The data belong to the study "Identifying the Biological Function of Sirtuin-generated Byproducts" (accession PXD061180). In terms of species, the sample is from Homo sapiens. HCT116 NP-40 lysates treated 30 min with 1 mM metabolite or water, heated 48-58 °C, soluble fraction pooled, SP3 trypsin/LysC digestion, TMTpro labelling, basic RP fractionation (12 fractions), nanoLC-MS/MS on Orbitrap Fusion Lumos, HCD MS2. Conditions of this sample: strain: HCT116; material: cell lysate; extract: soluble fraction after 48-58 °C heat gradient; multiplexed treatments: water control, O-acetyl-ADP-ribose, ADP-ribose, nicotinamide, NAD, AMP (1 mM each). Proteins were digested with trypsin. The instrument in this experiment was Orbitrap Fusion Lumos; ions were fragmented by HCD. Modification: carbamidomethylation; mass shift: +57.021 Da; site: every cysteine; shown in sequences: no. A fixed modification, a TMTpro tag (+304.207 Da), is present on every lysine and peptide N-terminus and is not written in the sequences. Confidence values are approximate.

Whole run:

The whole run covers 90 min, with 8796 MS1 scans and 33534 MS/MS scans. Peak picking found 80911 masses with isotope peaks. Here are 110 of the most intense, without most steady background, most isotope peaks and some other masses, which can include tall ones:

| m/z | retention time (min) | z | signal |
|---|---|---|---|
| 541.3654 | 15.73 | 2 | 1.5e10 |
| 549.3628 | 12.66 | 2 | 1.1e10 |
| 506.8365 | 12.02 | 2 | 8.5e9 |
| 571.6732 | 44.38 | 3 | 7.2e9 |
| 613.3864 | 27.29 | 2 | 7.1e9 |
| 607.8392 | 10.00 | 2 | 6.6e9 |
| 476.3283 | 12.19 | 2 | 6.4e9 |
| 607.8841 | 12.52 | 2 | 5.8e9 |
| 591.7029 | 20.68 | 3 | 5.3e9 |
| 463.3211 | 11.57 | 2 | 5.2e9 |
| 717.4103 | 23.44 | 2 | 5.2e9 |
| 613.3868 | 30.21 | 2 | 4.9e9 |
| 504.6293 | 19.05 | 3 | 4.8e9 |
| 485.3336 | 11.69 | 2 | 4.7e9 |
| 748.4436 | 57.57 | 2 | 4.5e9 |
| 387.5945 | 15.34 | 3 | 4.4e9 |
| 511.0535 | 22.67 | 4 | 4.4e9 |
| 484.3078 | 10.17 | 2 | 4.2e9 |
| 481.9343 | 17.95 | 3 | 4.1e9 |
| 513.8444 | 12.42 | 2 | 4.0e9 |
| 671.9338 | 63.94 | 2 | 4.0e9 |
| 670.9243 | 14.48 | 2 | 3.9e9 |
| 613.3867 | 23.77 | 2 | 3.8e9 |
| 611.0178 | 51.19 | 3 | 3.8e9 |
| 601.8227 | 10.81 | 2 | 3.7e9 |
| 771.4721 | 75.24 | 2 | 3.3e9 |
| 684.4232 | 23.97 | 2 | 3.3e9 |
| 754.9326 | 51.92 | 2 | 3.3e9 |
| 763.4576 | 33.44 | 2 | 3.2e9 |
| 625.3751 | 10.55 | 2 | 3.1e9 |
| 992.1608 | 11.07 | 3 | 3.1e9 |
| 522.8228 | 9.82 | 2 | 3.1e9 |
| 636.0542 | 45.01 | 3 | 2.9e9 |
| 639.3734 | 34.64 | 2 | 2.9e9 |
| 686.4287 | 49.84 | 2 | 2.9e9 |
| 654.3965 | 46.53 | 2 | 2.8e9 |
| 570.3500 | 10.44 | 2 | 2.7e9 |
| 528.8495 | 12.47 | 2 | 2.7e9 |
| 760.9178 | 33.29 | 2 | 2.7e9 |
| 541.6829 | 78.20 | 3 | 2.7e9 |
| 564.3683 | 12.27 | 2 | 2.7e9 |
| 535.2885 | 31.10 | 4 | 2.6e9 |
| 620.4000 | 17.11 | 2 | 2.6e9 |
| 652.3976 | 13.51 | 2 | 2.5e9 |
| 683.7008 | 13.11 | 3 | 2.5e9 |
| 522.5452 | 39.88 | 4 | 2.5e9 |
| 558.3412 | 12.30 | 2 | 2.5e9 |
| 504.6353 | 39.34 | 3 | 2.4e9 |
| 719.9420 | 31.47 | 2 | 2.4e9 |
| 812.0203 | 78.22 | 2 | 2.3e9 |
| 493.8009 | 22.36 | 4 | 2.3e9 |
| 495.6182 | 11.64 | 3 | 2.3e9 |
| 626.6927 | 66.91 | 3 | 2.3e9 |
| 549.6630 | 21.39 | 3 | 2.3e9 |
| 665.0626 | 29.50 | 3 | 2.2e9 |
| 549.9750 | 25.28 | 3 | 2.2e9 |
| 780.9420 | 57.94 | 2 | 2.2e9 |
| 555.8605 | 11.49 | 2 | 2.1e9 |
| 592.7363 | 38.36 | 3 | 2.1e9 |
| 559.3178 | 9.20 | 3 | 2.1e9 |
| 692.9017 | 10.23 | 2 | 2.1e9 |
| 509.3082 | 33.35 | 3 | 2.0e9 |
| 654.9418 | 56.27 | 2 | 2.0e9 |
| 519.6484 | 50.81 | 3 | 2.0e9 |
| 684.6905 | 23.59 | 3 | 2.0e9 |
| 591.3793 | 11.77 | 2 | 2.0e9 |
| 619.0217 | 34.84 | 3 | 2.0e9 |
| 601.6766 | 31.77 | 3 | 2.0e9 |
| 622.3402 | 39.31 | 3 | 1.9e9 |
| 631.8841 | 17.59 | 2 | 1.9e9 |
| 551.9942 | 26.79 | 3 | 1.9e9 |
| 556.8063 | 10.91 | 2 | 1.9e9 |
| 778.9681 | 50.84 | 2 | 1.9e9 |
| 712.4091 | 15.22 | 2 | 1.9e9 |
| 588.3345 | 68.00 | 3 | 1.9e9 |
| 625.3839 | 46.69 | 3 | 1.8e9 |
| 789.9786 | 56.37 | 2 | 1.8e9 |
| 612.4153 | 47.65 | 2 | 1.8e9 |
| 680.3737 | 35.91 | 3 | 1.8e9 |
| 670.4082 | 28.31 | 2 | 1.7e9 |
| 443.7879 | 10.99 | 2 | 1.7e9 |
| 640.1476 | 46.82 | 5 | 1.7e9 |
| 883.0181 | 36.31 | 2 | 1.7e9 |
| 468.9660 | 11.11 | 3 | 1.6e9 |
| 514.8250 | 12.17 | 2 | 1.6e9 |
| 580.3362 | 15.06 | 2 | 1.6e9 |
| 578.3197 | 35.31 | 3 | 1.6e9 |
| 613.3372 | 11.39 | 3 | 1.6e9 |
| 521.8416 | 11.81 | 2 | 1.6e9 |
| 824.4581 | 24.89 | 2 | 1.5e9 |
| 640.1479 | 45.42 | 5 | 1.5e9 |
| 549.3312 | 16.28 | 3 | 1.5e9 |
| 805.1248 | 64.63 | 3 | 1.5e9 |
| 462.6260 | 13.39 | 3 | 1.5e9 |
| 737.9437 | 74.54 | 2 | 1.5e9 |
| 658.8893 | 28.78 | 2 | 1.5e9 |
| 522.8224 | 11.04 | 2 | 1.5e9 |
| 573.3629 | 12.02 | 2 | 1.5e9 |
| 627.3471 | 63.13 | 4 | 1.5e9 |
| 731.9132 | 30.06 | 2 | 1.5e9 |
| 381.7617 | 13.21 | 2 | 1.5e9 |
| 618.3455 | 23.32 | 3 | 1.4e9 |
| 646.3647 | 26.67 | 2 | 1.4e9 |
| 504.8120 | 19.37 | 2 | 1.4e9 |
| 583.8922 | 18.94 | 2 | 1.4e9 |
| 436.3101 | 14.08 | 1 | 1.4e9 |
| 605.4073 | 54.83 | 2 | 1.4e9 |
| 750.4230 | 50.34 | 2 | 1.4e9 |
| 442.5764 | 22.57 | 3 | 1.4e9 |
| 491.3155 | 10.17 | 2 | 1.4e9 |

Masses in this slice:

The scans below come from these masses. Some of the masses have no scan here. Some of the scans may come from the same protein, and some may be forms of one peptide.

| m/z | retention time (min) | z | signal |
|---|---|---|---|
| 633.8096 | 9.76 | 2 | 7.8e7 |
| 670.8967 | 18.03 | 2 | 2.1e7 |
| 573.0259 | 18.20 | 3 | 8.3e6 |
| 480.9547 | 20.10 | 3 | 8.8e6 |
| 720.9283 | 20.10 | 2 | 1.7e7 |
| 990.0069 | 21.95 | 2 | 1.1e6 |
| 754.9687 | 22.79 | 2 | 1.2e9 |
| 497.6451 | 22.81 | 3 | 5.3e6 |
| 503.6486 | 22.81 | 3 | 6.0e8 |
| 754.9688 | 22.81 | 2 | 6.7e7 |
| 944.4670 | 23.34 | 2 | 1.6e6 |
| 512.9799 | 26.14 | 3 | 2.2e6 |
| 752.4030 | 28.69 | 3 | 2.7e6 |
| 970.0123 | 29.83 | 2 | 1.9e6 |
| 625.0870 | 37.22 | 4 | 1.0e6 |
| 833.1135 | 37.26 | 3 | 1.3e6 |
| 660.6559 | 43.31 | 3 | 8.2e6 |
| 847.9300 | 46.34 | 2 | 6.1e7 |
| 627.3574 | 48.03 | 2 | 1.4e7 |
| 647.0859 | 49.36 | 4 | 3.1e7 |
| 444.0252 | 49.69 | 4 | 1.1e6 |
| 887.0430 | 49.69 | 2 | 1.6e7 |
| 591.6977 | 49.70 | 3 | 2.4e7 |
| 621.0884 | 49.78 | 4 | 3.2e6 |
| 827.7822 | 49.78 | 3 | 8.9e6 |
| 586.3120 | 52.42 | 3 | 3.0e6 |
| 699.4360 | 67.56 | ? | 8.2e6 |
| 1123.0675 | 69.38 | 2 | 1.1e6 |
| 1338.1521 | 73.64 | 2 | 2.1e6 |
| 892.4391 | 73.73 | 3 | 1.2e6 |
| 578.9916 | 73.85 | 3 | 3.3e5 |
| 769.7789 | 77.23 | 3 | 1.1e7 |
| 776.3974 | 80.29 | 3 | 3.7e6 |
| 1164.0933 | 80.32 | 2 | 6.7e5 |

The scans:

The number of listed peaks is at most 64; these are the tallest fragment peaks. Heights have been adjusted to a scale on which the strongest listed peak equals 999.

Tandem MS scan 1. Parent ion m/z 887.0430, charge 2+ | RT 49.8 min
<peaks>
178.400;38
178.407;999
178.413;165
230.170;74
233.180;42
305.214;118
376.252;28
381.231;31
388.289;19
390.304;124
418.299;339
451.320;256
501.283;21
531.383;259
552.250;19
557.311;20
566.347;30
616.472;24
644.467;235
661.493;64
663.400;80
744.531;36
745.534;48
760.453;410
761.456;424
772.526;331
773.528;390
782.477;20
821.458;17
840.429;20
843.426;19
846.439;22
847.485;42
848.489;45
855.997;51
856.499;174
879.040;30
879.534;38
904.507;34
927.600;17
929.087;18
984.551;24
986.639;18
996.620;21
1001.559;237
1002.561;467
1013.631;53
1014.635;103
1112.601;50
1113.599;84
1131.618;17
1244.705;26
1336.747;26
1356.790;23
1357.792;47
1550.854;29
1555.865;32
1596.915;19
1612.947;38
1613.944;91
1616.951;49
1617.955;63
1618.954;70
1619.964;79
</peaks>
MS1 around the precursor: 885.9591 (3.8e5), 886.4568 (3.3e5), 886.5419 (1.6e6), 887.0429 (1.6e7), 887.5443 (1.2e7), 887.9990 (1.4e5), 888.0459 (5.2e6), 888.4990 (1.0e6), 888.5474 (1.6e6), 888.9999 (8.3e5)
Assigned peaks: 305.21 tag ion; 390.30 a1; 418.30 b1; 451.32 y1; 501.28 y7++; 531.38 b2; 566.35 y2; 616.47 a3; 644.47 b3; 663.40 y3; 744.53 a4; 760.45 y4; 772.53 b4; 847.49 y5; 848.49 y5 isotope; 904.51 y6; 1001.56 y7; 1013.63 b7; 1112.60 y8-NH3
Assignment: ILLQPGSPPDK
Estimated confidence: almost certain
Also possible: n/a
Source protein: Acylamino-acid-releasing enzyme (APEH, P13798)

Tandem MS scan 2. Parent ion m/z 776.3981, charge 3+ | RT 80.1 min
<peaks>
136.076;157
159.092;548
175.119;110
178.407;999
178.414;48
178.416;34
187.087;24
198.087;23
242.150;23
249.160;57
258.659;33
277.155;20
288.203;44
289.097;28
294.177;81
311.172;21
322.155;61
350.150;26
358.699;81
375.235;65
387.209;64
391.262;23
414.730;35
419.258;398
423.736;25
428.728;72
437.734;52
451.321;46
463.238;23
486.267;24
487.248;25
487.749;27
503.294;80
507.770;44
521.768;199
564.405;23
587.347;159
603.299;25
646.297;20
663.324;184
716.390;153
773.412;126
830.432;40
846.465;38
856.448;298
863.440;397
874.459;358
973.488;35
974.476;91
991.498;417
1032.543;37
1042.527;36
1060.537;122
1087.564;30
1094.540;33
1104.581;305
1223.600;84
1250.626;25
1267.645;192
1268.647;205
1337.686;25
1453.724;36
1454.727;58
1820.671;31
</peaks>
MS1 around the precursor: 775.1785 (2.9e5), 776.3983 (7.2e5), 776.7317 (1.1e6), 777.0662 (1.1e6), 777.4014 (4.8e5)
Assigned peaks: 136.08 imm Y; 159.09 imm W; 175.12 y1; 242.15 internal IQ; 249.16 internal YI-CO; 277.16 internal YI; 288.20 y2; 289.10 internal CQ; 322.16 internal WY-CO; 350.15 internal WY; 375.24 y3; 391.26 a1; 419.26 b1; 486.27 y4-NH3; 487.25 y8-H2O++; 487.75 y8-H2O++ isotope; 503.29 y4; 587.35 b3; 646.30 y5-NH3; 663.32 y5; 716.39 b4; 773.41 b5; 846.47 a6; 856.45 b6-H2O; 863.44 y7; 874.46 b6; 973.49 y8-H2O; 974.48 y8-NH3; 991.50 y8; 1032.54 a7; 1042.53 b7-H2O; 1060.54 b7; 1087.56 y9-NH3; 1104.58 y9; 1223.60 b8; 1250.63 y10-NH3; 1267.65 y10; 1268.65 y10 isotope; 1453.72 y11; 1454.73 y11 isotope
Assignment: NPAEGTWYIQSLCQSLR
Estimated confidence: almost certain
Also possible: n/a
Source protein: Caspase-8 (CASP8, Q14790)

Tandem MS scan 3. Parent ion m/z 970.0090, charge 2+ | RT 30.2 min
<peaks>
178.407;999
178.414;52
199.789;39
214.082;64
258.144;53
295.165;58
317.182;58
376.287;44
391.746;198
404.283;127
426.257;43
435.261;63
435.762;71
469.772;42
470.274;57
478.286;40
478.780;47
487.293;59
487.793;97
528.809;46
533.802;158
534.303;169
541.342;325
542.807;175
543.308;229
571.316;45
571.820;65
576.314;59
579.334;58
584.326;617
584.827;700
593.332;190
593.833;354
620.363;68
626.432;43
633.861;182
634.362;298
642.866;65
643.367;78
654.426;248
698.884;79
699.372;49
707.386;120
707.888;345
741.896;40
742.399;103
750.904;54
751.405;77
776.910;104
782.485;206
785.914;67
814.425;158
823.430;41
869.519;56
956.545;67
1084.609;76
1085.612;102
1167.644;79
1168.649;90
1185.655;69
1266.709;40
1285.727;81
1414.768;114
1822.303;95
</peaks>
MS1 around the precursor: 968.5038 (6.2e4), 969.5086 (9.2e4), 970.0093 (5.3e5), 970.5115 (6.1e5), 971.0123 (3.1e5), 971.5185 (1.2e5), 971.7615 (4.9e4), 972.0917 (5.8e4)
Assigned peaks: 258.14 internal SGL; 295.17 y2; 376.29 a1; 404.28 b1; 533.80 b7-H2O++; 534.30 b7-H2O++ isotope; 541.34 b2; 542.81 b7++; 543.31 b7++ isotope; 584.33 b8-H2O++; 584.83 b8-H2O++ isotope; 593.33 b8++; 626.43 a3; 633.86 b9-H2O++; 642.87 b9++; 643.37 b9++ isotope; 654.43 b3; 707.39 b10++; 741.90 b11-H2O++; 750.90 b11++; 751.41 b11++ isotope; 782.49 b4; 869.52 b5; 956.55 b6; 1084.61 b7; 1085.61 b7 isotope; 1167.64 b8-H2O; 1168.65 b8-H2O isotope; 1185.66 b8; 1266.71 b9-H2O
Assignment: VHIQSSQTVESSGLY
Estimated confidence: almost certain
Also possible: n/a
Source protein: Cell surface glycoprotein MUC18 (MCAM, P43121)

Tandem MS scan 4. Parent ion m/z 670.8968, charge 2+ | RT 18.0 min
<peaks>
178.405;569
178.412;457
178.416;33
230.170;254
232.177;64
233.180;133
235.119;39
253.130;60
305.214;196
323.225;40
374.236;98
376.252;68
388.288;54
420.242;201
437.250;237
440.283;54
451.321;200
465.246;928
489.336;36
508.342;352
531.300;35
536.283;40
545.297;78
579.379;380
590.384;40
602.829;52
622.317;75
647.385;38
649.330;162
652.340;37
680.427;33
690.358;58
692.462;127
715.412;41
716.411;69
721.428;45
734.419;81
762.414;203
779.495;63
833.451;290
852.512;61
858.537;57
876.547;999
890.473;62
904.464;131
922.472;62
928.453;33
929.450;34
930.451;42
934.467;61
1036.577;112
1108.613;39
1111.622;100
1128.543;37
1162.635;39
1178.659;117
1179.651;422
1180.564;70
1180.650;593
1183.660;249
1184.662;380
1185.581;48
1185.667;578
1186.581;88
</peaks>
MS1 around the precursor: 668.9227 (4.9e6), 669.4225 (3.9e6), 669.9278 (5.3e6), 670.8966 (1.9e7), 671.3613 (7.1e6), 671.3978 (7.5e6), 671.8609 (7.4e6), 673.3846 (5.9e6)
Assigned peaks: 305.21 tag ion; 437.25 a1; 451.32 y1; 465.25 b1; 508.34 y2; 579.38 y3; 649.33 b3; 692.46 y4; 734.42 a4; 762.41 b4; 779.50 y5; 833.45 b5; 858.54 y6-H2O; 876.55 y6; 890.47 b6
Assignment: CPSLAGK
Estimated confidence: almost certain
Also possible: n/a
Source protein: Caspase-8 (CASP8, Q14790)

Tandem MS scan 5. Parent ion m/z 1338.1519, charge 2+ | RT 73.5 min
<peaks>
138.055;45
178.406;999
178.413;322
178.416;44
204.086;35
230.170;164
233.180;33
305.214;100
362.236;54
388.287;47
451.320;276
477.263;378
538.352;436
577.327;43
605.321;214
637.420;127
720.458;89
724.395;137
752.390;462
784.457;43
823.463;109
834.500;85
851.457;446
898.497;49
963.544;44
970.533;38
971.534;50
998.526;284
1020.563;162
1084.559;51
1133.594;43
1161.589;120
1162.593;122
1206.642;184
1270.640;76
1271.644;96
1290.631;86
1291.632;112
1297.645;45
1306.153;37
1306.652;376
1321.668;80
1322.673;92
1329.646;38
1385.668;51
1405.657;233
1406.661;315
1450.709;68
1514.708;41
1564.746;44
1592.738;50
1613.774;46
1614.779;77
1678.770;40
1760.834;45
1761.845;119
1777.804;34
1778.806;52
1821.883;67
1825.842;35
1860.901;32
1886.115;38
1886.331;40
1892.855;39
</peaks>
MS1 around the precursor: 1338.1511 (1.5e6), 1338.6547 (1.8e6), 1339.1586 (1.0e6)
Assigned peaks: 305.21 tag ion; 362.24 b1; 451.32 y1; 477.26 b2; 538.35 y2; 577.33 a3; 605.32 b3; 637.42 y3; 720.46 y4-CH4SO; 724.40 a4; 752.39 b4; 784.46 y4; 823.46 a5; 834.50 y5-CH4SO; 851.46 b5; 898.50 y5; 963.54 y6-CH4SO; 970.53 a6; 998.53 b6; 1020.56 y7-CH4SO; 1084.56 y7; 1133.59 a7; 1161.59 b7; 1162.59 b7 isotope; 1206.64 y8-CH4SO; 1270.64 y8; 1271.64 y8 isotope; 1290.63 b8; 1291.63 b8 isotope; 1306.15 prec-CH4SO++; 1321.67 y9-CH4SO; 1322.67 y9-CH4SO isotope; 1329.65 prec-NH3++; 1385.67 y9; 1405.66 b9; 1406.66 b9 isotope; 1450.71 y10-CH4SO; 1514.71 y10; 1613.77 y11-CH4SO; 1614.78 y11-CH4SO isotope; 1760.83 y12-CH4SO; 1777.80 b12; 1778.81 b12 isotope
Assignment: GDQFVFYEDWGENM[+15.9949]VSK
Estimated confidence: almost certain
Also possible: n/a
Source protein: Acylamino-acid-releasing enzyme (APEH, P13798)

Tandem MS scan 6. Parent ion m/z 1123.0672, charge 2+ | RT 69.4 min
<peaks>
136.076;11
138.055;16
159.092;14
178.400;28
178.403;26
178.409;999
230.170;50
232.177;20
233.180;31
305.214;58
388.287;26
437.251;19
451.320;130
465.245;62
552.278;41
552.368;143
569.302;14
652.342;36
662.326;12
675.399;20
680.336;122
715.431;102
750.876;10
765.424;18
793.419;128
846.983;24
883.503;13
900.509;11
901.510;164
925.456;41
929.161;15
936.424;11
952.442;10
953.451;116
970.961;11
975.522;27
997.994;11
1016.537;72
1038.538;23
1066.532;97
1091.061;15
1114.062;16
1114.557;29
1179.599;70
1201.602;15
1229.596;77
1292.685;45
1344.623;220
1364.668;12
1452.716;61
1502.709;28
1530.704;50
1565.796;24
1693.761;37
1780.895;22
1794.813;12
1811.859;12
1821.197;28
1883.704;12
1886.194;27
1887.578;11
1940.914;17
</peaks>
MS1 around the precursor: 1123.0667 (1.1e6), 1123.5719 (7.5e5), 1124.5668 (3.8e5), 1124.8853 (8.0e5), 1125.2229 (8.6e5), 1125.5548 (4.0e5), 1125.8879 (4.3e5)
Assigned peaks: 136.08 imm Y; 159.09 imm W; 305.21 tag ion; 437.25 a1; 451.32 y1; 465.25 b1; 552.28 b2; 552.37 y2; 652.34 a3; 662.33 b3-H2O; 680.34 b3; 715.43 y3; 765.42 a4; 793.42 b4; 883.50 y4-H2O; 901.51 y4; 925.46 a5; 936.42 b5-NH3; 953.45 b5; 1016.54 y5; 1038.54 a6; 1066.53 b6; 1114.06 prec-H2O++; 1114.56 prec-NH3++; 1179.60 y6; 1201.60 a7; 1229.60 b7; 1292.69 y7; 1344.62 b8; 1452.72 y8; 1502.71 a9; 1530.70 b9; 1565.80 y9; 1693.76 b10; 1780.90 y11; 1794.81 b11
Assignment: CSQLCLYDWYTK
Estimated confidence: almost certain
Also possible: n/a
Source protein: Acylamino-acid-releasing enzyme (APEH, P13798)

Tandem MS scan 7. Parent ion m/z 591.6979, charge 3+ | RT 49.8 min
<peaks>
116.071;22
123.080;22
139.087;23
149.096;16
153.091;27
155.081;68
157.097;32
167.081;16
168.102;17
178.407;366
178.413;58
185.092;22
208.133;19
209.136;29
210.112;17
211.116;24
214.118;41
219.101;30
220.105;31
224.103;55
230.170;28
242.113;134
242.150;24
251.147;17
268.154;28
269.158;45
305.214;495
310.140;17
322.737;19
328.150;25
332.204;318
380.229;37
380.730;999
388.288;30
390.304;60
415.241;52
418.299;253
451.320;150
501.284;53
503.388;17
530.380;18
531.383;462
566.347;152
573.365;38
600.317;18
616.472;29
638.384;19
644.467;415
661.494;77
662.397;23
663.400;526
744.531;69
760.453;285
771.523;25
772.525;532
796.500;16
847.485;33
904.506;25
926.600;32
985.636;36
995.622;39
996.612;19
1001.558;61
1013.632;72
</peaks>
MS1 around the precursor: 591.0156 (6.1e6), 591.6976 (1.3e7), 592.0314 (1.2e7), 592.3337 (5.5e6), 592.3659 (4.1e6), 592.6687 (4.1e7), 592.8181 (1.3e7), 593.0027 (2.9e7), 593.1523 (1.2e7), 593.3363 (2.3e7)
Same neutral mass as scan 1, at another charge and at about the same time. Recurring here: scan 1's y1, y2, y3, y4, y5, y6, y7 and y7++.
Assigned peaks: 155.08 internal PG; 157.10 internal SP-CO; 167.08 internal SP-H2O; 185.09 internal SP; 224.10 internal PGS-H2O; 242.11 internal PGS; 242.15 internal LQ; 305.21 tag ion; 310.14 internal PPD; 332.20 y3++; 380.73 y4++; 390.30 a1; 415.24 y5-H2O++; 418.30 b1; 451.32 y1; 501.28 y7++; 503.39 a2; 531.38 b2; 566.35 y2; 616.47 a3; 644.47 b3; 663.40 y3; 744.53 a4; 760.45 y4; 772.53 b4; 847.49 y5; 904.51 y6; 926.60 b6; 985.64 a7; 995.62 b7-H2O; 996.61 b7-NH3; 1001.56 y7; 1013.63 b7
Assignment: ILLQPGSPPDK
Estimated confidence: almost certain
Also possible: n/a
Source protein: Acylamino-acid-releasing enzyme (APEH, P13798)

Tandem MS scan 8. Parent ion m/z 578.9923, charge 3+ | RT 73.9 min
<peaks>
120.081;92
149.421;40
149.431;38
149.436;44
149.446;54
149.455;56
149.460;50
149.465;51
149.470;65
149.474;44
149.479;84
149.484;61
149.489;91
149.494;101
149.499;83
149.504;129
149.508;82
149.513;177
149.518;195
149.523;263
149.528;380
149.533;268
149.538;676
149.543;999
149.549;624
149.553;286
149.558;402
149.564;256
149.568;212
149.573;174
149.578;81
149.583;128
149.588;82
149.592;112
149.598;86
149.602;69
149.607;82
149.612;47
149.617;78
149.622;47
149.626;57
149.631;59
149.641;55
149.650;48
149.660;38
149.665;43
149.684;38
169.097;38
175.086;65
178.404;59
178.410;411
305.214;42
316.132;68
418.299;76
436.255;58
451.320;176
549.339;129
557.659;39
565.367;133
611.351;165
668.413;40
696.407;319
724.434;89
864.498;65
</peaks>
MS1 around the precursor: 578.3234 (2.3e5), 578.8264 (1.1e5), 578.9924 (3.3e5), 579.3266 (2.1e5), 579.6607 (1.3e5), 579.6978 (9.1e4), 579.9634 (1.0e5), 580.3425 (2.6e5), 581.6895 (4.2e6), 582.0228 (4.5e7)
Assigned peaks: 120.08 imm F; 305.21 tag ion; 436.26 b1; 451.32 y1; 549.34 b2; 557.66 prec-CH4SO+++; 611.35 y2; 668.41 a3; 696.41 b3; 724.43 y3; 864.50 b5
Assignment: MLFPAM[+15.9949]LCK
Estimated confidence: highly likely
Also possible: n/a
Source protein: Acylamino-acid-releasing enzyme (APEH, P13798)

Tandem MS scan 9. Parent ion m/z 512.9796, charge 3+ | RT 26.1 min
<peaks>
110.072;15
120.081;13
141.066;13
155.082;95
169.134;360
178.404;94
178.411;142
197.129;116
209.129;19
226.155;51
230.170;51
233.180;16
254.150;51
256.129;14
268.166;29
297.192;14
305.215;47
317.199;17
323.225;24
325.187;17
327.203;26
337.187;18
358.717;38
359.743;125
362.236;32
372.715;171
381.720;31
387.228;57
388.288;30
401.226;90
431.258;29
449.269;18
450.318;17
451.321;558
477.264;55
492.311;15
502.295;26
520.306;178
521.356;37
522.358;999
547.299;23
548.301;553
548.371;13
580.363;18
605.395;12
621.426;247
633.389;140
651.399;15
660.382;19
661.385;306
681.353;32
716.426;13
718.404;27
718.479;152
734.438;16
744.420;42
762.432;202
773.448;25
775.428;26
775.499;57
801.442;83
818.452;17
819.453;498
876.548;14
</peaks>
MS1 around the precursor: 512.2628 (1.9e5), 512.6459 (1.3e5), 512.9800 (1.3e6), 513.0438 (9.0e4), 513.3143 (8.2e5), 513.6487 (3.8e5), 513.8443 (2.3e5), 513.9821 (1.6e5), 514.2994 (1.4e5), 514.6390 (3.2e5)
Assigned peaks: 155.08 internal GP; 169.13 internal PV-CO; 197.13 internal PV; 254.15 internal GPV; 268.17 internal PVA; 305.22 tag ion; 325.19 internal GPVA; 359.74 y4++; 362.24 b1; 431.26 b2-H2O; 449.27 b2; 451.32 y1; 492.31 a3; 502.30 b3-H2O; 520.31 b3; 522.36 y2; 605.40 a4; 621.43 y3; 633.39 b4; 718.48 y4; 734.44 a5; 744.42 b5-H2O; 762.43 b5; 775.50 y5; 801.44 b6-H2O; 819.45 b6
Assignment: GSAIT[+27.9949]GPVAK
Estimated confidence: more likely than not
Also possible: GS[+27.9949]AITGPVAK, less likely
The doubt is over which residue is modified.
Source protein: Large ribosomal subunit protein uL14 (RPL23, P62829)

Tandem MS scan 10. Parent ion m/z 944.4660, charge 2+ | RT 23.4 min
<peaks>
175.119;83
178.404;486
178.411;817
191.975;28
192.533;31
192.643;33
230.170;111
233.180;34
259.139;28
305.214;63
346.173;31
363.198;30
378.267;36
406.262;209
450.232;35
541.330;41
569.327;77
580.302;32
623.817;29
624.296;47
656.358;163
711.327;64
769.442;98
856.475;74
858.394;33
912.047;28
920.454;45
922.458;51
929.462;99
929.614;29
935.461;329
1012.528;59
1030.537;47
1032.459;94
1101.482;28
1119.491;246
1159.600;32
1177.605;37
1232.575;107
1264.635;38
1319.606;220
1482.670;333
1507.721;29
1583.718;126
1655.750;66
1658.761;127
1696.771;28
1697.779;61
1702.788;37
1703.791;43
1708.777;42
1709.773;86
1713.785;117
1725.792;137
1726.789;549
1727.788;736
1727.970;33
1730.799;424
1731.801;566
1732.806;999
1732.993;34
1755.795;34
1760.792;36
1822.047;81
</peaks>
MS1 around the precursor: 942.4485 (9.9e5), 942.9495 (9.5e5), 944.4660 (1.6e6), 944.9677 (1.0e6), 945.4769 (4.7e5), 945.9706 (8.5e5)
Assigned peaks: 175.12 y1; 259.14 y2-NH3; 305.21 tag ion; 346.17 y3-NH3; 363.20 y3; 378.27 a1; 406.26 b1; 450.23 y4; 541.33 a2; 569.33 b2; 624.30 y6; 656.36 b3; 711.33 y7; 769.44 b4; 856.48 b5; 858.39 y8; 935.46 prec-H2O++; 1012.53 b7-H2O; 1030.54 b7; 1032.46 y10; 1101.48 y11-H2O; 1119.49 y11; 1159.60 b8-H2O; 1177.61 b8; 1232.58 y12; 1264.64 b9; 1319.61 y13; 1482.67 y14; 1507.72 b12-H2O
Assignment: TYSLSSSFSSSSSTR
Estimated confidence: almost certain
Also possible: n/a
Source protein: Cyclin-T1 (CCNT1, O60563)

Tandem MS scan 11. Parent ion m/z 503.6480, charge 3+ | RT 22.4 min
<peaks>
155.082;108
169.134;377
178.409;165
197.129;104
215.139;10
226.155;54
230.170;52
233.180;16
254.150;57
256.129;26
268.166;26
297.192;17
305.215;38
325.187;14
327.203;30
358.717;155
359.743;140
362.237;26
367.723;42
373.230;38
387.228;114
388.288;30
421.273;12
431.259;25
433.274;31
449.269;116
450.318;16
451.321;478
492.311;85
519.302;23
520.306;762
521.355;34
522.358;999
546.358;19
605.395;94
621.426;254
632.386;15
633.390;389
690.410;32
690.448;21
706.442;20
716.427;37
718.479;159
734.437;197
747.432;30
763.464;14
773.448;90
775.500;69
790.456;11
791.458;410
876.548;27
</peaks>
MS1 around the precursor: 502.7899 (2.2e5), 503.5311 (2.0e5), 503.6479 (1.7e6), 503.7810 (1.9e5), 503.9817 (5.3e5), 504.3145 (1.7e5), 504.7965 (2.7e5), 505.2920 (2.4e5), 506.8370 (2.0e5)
Assigned peaks: 155.08 internal GP; 169.13 internal PV-CO; 197.13 internal PV; 215.14 internal IT; 254.15 internal GPV; 256.13 internal TGP; 268.17 internal PVA; 305.22 tag ion; 325.19 internal GPVA; 359.74 y4++; 362.24 b1; 421.27 a2; 431.26 b2-H2O; 449.27 b2; 451.32 y1; 492.31 a3; 520.31 b3; 522.36 y2; 605.40 a4; 621.43 y3; 633.39 b4; 706.44 a5; 716.43 b5-H2O; 718.48 y4; 734.44 b5; 763.46 a6; 773.45 b6-H2O; 775.50 y5; 791.46 b6; 876.55 y6
Assignment: GSAITGPVAK
Estimated confidence: almost certain
Also possible: n/a
Source protein: Large ribosomal subunit protein uL14 (RPL23, P62829)

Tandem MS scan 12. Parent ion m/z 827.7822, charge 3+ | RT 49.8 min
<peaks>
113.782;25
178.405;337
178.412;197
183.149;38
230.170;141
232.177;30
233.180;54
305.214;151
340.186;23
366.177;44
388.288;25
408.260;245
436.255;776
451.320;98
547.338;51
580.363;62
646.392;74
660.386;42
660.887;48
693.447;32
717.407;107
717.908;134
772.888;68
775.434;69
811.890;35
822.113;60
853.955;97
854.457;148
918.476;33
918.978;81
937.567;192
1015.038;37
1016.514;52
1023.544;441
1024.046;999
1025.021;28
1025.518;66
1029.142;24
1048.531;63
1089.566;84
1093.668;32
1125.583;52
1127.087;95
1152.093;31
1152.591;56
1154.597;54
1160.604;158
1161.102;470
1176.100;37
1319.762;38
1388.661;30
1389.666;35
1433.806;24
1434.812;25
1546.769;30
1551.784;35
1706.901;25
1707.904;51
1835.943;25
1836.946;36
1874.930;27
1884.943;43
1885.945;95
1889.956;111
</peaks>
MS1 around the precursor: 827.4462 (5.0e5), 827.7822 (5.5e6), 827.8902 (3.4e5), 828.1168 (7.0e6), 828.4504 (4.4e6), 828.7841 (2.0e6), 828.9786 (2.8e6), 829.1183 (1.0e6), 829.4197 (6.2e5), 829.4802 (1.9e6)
Assigned peaks: 305.21 tag ion; 340.19 internal PIE; 408.26 a1; 436.26 b1; 451.32 y1; 547.34 y6++; 580.36 y2; 646.39 b3; 660.39 y8++; 660.89 y8++ isotope; 693.45 y3; 717.41 y9++; 717.91 y9++ isotope; 772.89 b11++; 775.43 b4; 822.11 prec-NH3+++; 853.96 y12++; 854.46 y12++ isotope; 918.48 y13++; 937.57 y5; 1015.04 y15-NH3++; 1023.54 y15++; 1024.05 y15++ isotope; 1048.53 b7; 1093.67 y6; 1319.76 y8; 1388.66 b10; 1389.67 b10 isotope; 1433.81 y9; 1434.81 y9 isotope; 1706.90 y12; 1835.94 y13; 1836.95 y13 isotope; 1884.94 b14-NH3; 1885.95 b14-NH3 isotope
Assignment: MPIEGSENPERPFLEK
Estimated confidence: almost certain
Also possible: n/a
Source protein: Cyclin-T1 (CCNT1, O60563)

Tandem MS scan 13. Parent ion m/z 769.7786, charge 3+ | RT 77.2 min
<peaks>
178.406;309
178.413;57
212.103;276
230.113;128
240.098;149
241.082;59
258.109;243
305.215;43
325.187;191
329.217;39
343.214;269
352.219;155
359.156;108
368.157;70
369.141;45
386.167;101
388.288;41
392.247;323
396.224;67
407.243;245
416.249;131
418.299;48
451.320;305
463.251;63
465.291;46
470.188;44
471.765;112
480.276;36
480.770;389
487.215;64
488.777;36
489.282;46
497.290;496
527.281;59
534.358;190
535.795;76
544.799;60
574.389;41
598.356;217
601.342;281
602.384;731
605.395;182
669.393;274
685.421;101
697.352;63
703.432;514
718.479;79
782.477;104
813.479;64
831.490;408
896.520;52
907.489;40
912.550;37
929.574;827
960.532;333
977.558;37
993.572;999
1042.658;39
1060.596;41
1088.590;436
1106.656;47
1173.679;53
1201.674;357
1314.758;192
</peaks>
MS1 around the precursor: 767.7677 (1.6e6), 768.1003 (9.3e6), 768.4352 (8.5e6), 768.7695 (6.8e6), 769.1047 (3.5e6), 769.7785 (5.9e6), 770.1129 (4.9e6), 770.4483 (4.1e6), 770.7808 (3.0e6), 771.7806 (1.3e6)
Assigned peaks: 212.10 internal PN; 230.11 internal TQ; 240.10 internal QE-H2O; 258.11 internal QE; 305.22 tag ion; 325.19 internal IPN; 359.16 internal TQE; 368.16 internal QEQ-H2O; 386.17 internal QEQ; 392.25 b1; 396.22 internal PNLA; 451.32 y1; 465.29 y6-CH4SO++; 487.22 internal TQEQ; 488.78 y6-NH3++; 497.29 y6++; 534.36 y2-CH4SO; 574.39 a3; 598.36 y2; 602.38 b3; 605.40 y3-CH4SO; 669.39 y3; 685.42 b4-H2O; 697.35 internal PLTQEQ; 703.43 b4; 718.48 y4-CH4SO; 782.48 y4; 813.48 b5-H2O; 831.49 b5; 896.52 y5; 929.57 y6-CH4SO; 960.53 b6; 993.57 y6; 1042.66 y7-CH4SO; 1060.60 a7; 1088.59 b7; 1106.66 y7; 1173.68 a8; 1201.67 b8; 1314.76 b9
Assignment: SPLTQEQLIPNLAM[+15.9949]K
Estimated confidence: almost certain
Also possible: n/a
Source protein: E3 ubiquitin-protein ligase CHIP (STUB1, Q9UNE7)

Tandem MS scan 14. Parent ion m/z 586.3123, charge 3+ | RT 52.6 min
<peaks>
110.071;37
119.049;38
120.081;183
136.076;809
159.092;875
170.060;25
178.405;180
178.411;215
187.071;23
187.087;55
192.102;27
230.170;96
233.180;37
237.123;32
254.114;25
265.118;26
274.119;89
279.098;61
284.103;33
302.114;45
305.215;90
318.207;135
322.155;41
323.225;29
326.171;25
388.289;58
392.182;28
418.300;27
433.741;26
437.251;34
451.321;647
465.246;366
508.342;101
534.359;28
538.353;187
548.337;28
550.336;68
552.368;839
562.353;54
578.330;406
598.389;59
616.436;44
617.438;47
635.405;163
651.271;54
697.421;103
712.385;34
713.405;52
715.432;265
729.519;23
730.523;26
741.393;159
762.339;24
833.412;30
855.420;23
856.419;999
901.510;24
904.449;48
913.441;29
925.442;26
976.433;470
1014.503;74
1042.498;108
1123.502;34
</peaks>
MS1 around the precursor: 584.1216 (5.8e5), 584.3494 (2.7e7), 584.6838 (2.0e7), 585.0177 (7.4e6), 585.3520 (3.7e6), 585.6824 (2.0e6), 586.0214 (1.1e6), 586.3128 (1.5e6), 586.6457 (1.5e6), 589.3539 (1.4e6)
Compared with scan 6, this peptide measures about 488.20 Da lighter. Recurring here: that scan's b1, y1, y2, y3 and y4. Moved by the same mass: scan 6's b6 to 578.33 (b2 here), b7 to 741.39 (b3 here), b8 to 856.42 (b4 here), b9 to 1042.50 (b5 here).
Assigned peaks: 136.08 imm Y; 159.09 imm W; 237.12 internal YT-CO; 265.12 internal YT; 274.12 internal DW-CO; 279.10 internal YD; 302.11 internal DW; 305.22 tag ion; 392.18 internal LYD; 437.25 a1; 451.32 y1; 465.25 b1; 534.36 y2-H2O; 550.34 a2; 552.37 y2; 578.33 b2; 697.42 y3-H2O; 713.41 a3; 715.43 y3; 741.39 b3; 856.42 b4; 901.51 y4; 1014.50 a5; 1042.50 b5
Assignment: CLYDWYTK
Estimated confidence: almost certain
Also possible: n/a
Source protein: Acylamino-acid-releasing enzyme (APEH, P13798)

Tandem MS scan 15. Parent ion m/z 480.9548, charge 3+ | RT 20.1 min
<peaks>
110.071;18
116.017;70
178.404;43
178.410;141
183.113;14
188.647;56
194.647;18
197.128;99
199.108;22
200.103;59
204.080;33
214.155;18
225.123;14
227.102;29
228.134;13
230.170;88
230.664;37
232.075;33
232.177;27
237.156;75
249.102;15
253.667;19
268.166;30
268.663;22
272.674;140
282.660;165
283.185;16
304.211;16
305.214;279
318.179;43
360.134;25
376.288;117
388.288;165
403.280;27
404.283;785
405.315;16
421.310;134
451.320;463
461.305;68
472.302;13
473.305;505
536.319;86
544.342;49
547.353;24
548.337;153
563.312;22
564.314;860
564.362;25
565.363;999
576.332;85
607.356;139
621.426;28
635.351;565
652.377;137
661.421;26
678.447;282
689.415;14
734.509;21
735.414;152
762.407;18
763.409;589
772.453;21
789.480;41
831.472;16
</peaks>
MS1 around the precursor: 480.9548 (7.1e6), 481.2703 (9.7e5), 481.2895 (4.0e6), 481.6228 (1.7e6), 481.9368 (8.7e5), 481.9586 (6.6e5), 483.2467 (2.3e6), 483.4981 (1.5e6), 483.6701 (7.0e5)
Assigned peaks: 200.10 internal AQ; 204.08 internal CA-CO; 228.13 internal IN; 232.08 internal CA; 283.19 y2++; 305.21 tag ion; 360.13 internal CAQ; 376.29 a1; 404.28 b1; 451.32 y1; 536.32 a2; 547.35 y2-H2O; 548.34 y2-NH3; 564.31 b2; 565.36 y2; 607.36 a3; 635.35 b3; 661.42 y3-NH3; 678.45 y3; 735.41 a4; 763.41 b4; 789.48 y4-NH3
Assignment: VCAQINK
Estimated confidence: almost certain
Also possible: n/a
Source protein: Caspase-8 (CASP8, Q14790)

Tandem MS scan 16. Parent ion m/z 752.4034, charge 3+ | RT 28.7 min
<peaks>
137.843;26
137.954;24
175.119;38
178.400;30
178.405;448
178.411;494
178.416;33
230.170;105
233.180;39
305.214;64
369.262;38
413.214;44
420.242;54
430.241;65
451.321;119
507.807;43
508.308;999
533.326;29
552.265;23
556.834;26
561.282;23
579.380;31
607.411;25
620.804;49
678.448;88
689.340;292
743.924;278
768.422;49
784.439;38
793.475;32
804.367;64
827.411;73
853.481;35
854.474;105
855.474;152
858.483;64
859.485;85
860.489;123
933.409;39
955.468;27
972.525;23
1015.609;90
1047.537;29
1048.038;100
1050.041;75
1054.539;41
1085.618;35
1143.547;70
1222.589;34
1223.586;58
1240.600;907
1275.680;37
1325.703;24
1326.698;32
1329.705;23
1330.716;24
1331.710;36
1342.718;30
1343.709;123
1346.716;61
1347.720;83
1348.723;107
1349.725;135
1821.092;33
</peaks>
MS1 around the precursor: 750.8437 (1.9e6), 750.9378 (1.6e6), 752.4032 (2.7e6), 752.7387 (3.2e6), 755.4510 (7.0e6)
Assigned peaks: 175.12 y1; 305.21 tag ion; 369.26 b1++; 413.21 y4-NH3; 430.24 y4; 508.31 b3++; 552.27 internal PPLED; 556.83 b4++; 561.28 y5; 620.80 y12++; 689.34 y7; 804.37 y8; 933.41 y9; 1015.61 b3; 1143.55 y11; 1222.59 y12-H2O; 1240.60 y12
Assignment: KYDPPLEDGAMPSAR
Estimated confidence: almost certain
Also possible: n/a
Source protein: F-actin-capping protein subunit beta (CAPZB, P47756)

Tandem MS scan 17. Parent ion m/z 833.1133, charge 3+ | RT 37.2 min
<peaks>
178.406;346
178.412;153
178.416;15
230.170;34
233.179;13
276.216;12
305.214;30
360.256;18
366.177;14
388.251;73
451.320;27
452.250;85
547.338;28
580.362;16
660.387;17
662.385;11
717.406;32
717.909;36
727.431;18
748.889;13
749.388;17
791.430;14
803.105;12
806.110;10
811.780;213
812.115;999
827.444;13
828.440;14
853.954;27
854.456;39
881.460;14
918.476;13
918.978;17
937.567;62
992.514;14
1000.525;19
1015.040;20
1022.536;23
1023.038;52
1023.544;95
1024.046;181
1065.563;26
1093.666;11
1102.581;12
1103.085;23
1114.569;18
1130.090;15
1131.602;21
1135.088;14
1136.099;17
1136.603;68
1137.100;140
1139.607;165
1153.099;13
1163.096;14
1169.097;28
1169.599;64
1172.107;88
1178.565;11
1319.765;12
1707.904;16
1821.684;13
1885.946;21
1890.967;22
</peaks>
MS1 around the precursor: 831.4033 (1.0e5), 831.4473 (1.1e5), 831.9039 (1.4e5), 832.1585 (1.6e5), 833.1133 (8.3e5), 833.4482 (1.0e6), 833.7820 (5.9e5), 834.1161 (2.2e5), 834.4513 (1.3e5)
Compared with scan 12, this peptide measures about 15.99 Da heavier. Shared peaks include scan 12's y6, y6++, y8, y8++, y9++, y12++, y13++ and y15++. Shifted by that mass: that scan's b1 to 452.25, b3 to 662.39, b4 to 791.43.
Assigned peaks: 305.21 tag ion; 451.32 y1; 452.25 b1; 547.34 y6++; 580.36 y2; 660.39 y8++; 662.39 b3; 717.41 y9++; 717.91 y9++ isotope; 727.43 b4-CH4SO; 791.43 b4; 811.78 prec-CH4SO+++; 827.44 prec-NH3+++; 853.95 y12++; 854.46 y12++ isotope; 918.48 y13++; 918.98 y13++ isotope; 937.57 y5; 1000.53 b7-CH4SO; 1015.04 y15-NH3++; 1023.54 y15++; 1024.05 y15++ isotope; 1093.67 y6; 1114.57 b8-CH4SO; 1178.57 b8; 1319.77 y8
Assignment: M[+15.9949]PIEGSENPERPFLEK
Estimated confidence: highly likely
Also possible: n/a
Source protein: Cyclin-T1 (CCNT1, O60563)

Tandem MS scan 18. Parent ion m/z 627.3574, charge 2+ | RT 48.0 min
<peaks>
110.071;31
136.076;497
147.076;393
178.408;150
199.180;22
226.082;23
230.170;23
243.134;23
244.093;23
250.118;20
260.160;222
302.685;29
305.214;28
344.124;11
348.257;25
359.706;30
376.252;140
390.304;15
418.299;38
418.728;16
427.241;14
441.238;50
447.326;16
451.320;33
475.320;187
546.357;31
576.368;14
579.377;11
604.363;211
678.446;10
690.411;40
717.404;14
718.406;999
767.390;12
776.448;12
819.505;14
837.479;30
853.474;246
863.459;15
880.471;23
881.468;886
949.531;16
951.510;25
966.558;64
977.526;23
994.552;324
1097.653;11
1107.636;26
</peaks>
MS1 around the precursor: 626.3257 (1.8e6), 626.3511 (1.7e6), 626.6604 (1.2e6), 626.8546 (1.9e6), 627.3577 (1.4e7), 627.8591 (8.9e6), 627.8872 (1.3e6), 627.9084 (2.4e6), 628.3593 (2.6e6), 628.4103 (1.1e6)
Assigned peaks: 136.08 imm Y; 147.08 y1; 226.08 internal EN-H2O; 243.13 y2-NH3; 244.09 internal EN; 260.16 y2; 305.21 tag ion; 348.26 a1; 376.25 b1; 447.33 a2; 475.32 b2; 576.37 a3; 604.36 b3; 690.41 a4; 718.41 b4; 853.47 a5; 863.46 b5-H2O; 881.47 b5; 966.56 a6; 977.53 b6-NH3; 994.55 b6; 1107.64 b7
Assignment: AVENYLIQ
Estimated confidence: almost certain
Also possible: n/a
Source protein: Programmed cell death protein 5 (PDCD5, O14737)

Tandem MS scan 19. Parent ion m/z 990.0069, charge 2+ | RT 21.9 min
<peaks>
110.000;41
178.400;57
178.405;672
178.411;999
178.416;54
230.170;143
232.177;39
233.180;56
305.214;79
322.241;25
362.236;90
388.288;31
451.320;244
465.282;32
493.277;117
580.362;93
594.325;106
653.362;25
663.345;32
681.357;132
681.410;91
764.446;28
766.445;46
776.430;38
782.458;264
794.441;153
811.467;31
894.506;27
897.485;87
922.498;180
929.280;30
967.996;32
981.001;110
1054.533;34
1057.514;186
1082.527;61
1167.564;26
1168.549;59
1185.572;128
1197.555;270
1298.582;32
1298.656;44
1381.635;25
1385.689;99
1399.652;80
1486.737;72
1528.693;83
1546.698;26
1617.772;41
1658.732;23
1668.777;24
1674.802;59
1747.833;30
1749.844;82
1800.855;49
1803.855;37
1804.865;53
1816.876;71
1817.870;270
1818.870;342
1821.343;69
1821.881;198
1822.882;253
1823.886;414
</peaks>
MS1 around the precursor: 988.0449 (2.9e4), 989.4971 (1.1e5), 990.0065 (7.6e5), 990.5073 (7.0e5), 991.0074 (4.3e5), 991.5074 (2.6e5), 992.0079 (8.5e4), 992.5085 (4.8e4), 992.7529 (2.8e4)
Assigned peaks: 305.21 tag ion; 362.24 b1; 451.32 y1; 465.28 a2; 493.28 b2; 580.36 y2; 594.33 b3; 653.36 a4; 663.35 b4-H2O; 681.36 b4; 681.41 y3; 764.45 y4-H2O; 766.45 a5; 776.43 b5-H2O; 782.46 y4; 794.44 b5; 894.51 a6; 897.49 y5; 922.50 b6; 981.00 prec-H2O++; 1054.53 a7; 1057.51 y6; 1082.53 b7; 1167.56 y7-H2O; 1168.55 y7-NH3; 1185.57 y7; 1197.56 b8; 1298.66 y8; 1381.64 b10-H2O; 1385.69 y9; 1399.65 b10; 1486.74 y10; 1528.69 b11; 1617.77 y11
Assignment: GMTSLQCDTTEK
Estimated confidence: almost certain
Also possible: n/a
Source protein: DCN1-like protein 4 (DCUN1D4, Q92564)

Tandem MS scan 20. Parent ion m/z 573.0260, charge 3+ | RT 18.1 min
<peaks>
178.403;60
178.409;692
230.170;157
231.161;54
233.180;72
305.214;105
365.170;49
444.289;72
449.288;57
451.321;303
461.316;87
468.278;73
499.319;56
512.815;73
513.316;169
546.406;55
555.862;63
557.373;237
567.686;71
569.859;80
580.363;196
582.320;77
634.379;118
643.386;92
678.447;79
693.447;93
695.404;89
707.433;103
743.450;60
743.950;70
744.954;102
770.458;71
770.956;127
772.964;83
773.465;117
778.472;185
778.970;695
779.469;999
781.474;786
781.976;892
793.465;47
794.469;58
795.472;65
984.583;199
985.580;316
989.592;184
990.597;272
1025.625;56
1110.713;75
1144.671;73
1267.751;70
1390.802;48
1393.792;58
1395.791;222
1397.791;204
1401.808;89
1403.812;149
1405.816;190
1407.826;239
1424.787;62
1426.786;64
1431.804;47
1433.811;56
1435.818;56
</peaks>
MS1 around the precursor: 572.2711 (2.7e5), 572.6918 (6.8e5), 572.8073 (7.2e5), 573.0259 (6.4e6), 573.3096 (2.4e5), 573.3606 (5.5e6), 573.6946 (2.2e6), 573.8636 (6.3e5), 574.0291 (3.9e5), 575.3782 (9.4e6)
Assigned peaks: 231.16 b1++; 305.21 tag ion; 451.32 y1; 461.32 b1; 512.82 b6++; 546.41 a2; 557.37 b2-NH3; 580.36 y2; 693.45 y3
Assignment: RLPPQQIEK
Estimated confidence: highly likely
Also possible: n/a
Source protein: F-actin-capping protein subunit beta (CAPZB, P47756)

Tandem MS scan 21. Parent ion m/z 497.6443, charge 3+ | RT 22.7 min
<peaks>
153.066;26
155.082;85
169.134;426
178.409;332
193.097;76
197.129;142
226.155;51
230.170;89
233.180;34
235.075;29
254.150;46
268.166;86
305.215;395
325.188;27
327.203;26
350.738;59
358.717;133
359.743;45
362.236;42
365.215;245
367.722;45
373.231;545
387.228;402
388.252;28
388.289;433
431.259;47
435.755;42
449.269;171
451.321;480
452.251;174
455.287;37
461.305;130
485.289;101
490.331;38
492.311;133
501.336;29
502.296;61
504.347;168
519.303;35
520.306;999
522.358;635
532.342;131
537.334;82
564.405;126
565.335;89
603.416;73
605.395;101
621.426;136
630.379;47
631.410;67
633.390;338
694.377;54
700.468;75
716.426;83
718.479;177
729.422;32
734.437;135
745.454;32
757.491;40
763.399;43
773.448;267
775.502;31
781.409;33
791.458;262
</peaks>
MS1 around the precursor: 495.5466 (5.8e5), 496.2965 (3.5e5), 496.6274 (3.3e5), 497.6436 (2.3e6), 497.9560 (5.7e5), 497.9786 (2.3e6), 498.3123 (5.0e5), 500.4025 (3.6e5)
Compared with scan 11, the neutral mass is about 18.01 Da lighter. The peaks in common include scan 11's b3, b4, y1, y2, y3, y4, y4++ and y5. Moved by the same mass: scan 11's b5 to 716.43, b6 to 773.45.
Assigned peaks: 254.15 internal IT[-18.0106]G; 268.17 internal AIT[-18.0106]; 305.22 tag ion; 325.19 internal AIT[-18.0106]G; 359.74 y4++; 362.24 b1; 388.25 y5++; 431.26 b2-H2O; 449.27 b2; 451.32 y1; 492.31 a3; 502.30 b3-H2O; 504.35 y2-H2O; 520.31 b3; 522.36 y2; 603.42 y3-H2O; 605.40 a4; 621.43 y3; 633.39 b4; 700.47 y4-H2O; 716.43 b5; 718.48 y4; 745.45 a6; 773.45 b6; 775.50 y5
Assignment: GSAIT[-18.0106]GPVAK
Estimated confidence: highly likely
Also possible: n/a
Source protein: Large ribosomal subunit protein uL14 (RPL23, P62829)

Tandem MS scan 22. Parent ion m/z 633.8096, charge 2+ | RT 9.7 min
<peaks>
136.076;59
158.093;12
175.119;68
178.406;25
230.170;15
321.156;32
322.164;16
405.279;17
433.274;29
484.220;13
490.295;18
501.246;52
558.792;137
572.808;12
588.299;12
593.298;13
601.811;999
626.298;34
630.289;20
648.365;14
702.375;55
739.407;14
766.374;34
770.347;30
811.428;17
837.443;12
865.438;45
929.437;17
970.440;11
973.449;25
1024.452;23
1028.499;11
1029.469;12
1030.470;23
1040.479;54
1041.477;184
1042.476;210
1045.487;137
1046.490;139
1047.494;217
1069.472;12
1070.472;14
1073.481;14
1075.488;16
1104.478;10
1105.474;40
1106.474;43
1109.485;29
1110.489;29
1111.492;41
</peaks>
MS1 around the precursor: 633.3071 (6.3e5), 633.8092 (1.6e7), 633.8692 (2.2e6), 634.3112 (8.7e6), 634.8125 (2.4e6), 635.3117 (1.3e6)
Assigned peaks: 136.08 imm Y; 158.09 y1-NH3; 175.12 y1; 321.16 y2-NH3; 405.28 a1; 433.27 b1; 484.22 y3-NH3; 490.30 b2; 501.25 y3; 601.81 prec-CH4SO++; 630.29 y4; 702.38 b4-CH4SO; 766.37 b4; 770.35 y6-CH4SO; 865.44 b5-CH4SO; 929.44 b5; 1028.50 b6-CH4SO
Assignment: QGM[+15.9949]EYYR
Estimated confidence: highly likely
Also possible: n/a
Source protein: Acylamino-acid-releasing enzyme (APEH, P13798)

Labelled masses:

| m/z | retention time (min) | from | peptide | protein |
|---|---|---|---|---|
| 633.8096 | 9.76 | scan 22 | QGM[+15.9949]EYYR | APEH |
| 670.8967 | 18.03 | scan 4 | CPSLAGK | CASP8 |
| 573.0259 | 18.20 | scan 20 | RLPPQQIEK | CAPZB |
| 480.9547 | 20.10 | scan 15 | VCAQINK | CASP8 |
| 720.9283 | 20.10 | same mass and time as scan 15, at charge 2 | VCAQINK | CASP8 |
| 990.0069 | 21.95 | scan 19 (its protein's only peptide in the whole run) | GMTSLQCDTTEK | DCUN1D4 (rests on one peptide) |
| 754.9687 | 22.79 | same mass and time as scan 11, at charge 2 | GSAITGPVAK | RPL23 |
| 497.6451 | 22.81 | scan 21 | GSAIT[-18.0106]GPVAK | RPL23 |
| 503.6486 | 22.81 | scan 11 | GSAITGPVAK | RPL23 |
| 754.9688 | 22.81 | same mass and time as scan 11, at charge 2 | GSAITGPVAK | RPL23 |
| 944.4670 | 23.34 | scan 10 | TYSLSSSFSSSSSTR | CCNT1 |
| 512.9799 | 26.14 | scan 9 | GSAIT[+27.9949]GPVAK (site uncertain) | RPL23 |
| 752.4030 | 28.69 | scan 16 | KYDPPLEDGAMPSAR | CAPZB |
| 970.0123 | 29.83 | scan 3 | VHIQSSQTVESSGLY | MCAM |
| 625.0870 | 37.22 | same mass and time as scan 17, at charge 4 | M[+15.9949]PIEGSENPERPFLEK | CCNT1 |
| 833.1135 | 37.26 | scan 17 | M[+15.9949]PIEGSENPERPFLEK | CCNT1 |
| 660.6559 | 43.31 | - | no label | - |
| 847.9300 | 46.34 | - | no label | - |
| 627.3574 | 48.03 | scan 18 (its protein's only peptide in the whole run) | AVENYLIQ | PDCD5 (rests on one peptide) |
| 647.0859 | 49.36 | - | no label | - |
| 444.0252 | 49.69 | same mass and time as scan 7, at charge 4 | ILLQPGSPPDK | APEH |
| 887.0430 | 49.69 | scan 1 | ILLQPGSPPDK | APEH |
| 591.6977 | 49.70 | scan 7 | ILLQPGSPPDK | APEH |
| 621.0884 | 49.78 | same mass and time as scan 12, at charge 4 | MPIEGSENPERPFLEK | CCNT1 |
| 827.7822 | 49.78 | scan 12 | MPIEGSENPERPFLEK | CCNT1 |
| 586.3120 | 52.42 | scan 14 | CLYDWYTK | APEH |
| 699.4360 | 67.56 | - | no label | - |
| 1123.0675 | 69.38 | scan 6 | CSQLCLYDWYTK | APEH |
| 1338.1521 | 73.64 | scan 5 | GDQFVFYEDWGENM[+15.9949]VSK | APEH |
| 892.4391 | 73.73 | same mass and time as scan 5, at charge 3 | GDQFVFYEDWGENM[+15.9949]VSK | APEH |
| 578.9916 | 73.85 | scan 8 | MLFPAM[+15.9949]LCK | APEH |
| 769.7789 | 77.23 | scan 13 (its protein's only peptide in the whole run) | SPLTQEQLIPNLAM[+15.9949]K | STUB1 (rests on one peptide) |
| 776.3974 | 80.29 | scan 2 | NPAEGTWYIQSLCQSLR | CASP8 |
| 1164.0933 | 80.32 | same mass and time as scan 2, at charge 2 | NPAEGTWYIQSLCQSLR | CASP8 |

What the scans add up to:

- Scans 1, 5, 6, 7, 8, 14 and 22: 6 peptides of Acylamino-acid-releasing enzyme (APEH, P13798). These scans cover residues 203-219, 328-339, 487-497, 519-527 and 682-688 of its 732 residues.
- Scans 2, 4 and 15: 3 peptides of Caspase-8 (CASP8, Q14790). These scans cover residues 163-169, 345-351 and 414-430 of its 479 residues.
- Scans 10, 12 and 17: 2 peptides of Cyclin-T1 (CCNT1, O60563). These scans cover residues 439-454 and 558-572 of its 726 residues.
- Scans 16 and 20: 2 peptides of F-actin-capping protein subunit beta (CAPZB, P47756). These scans cover residues 15-23 and 78-92 of its 272 residues.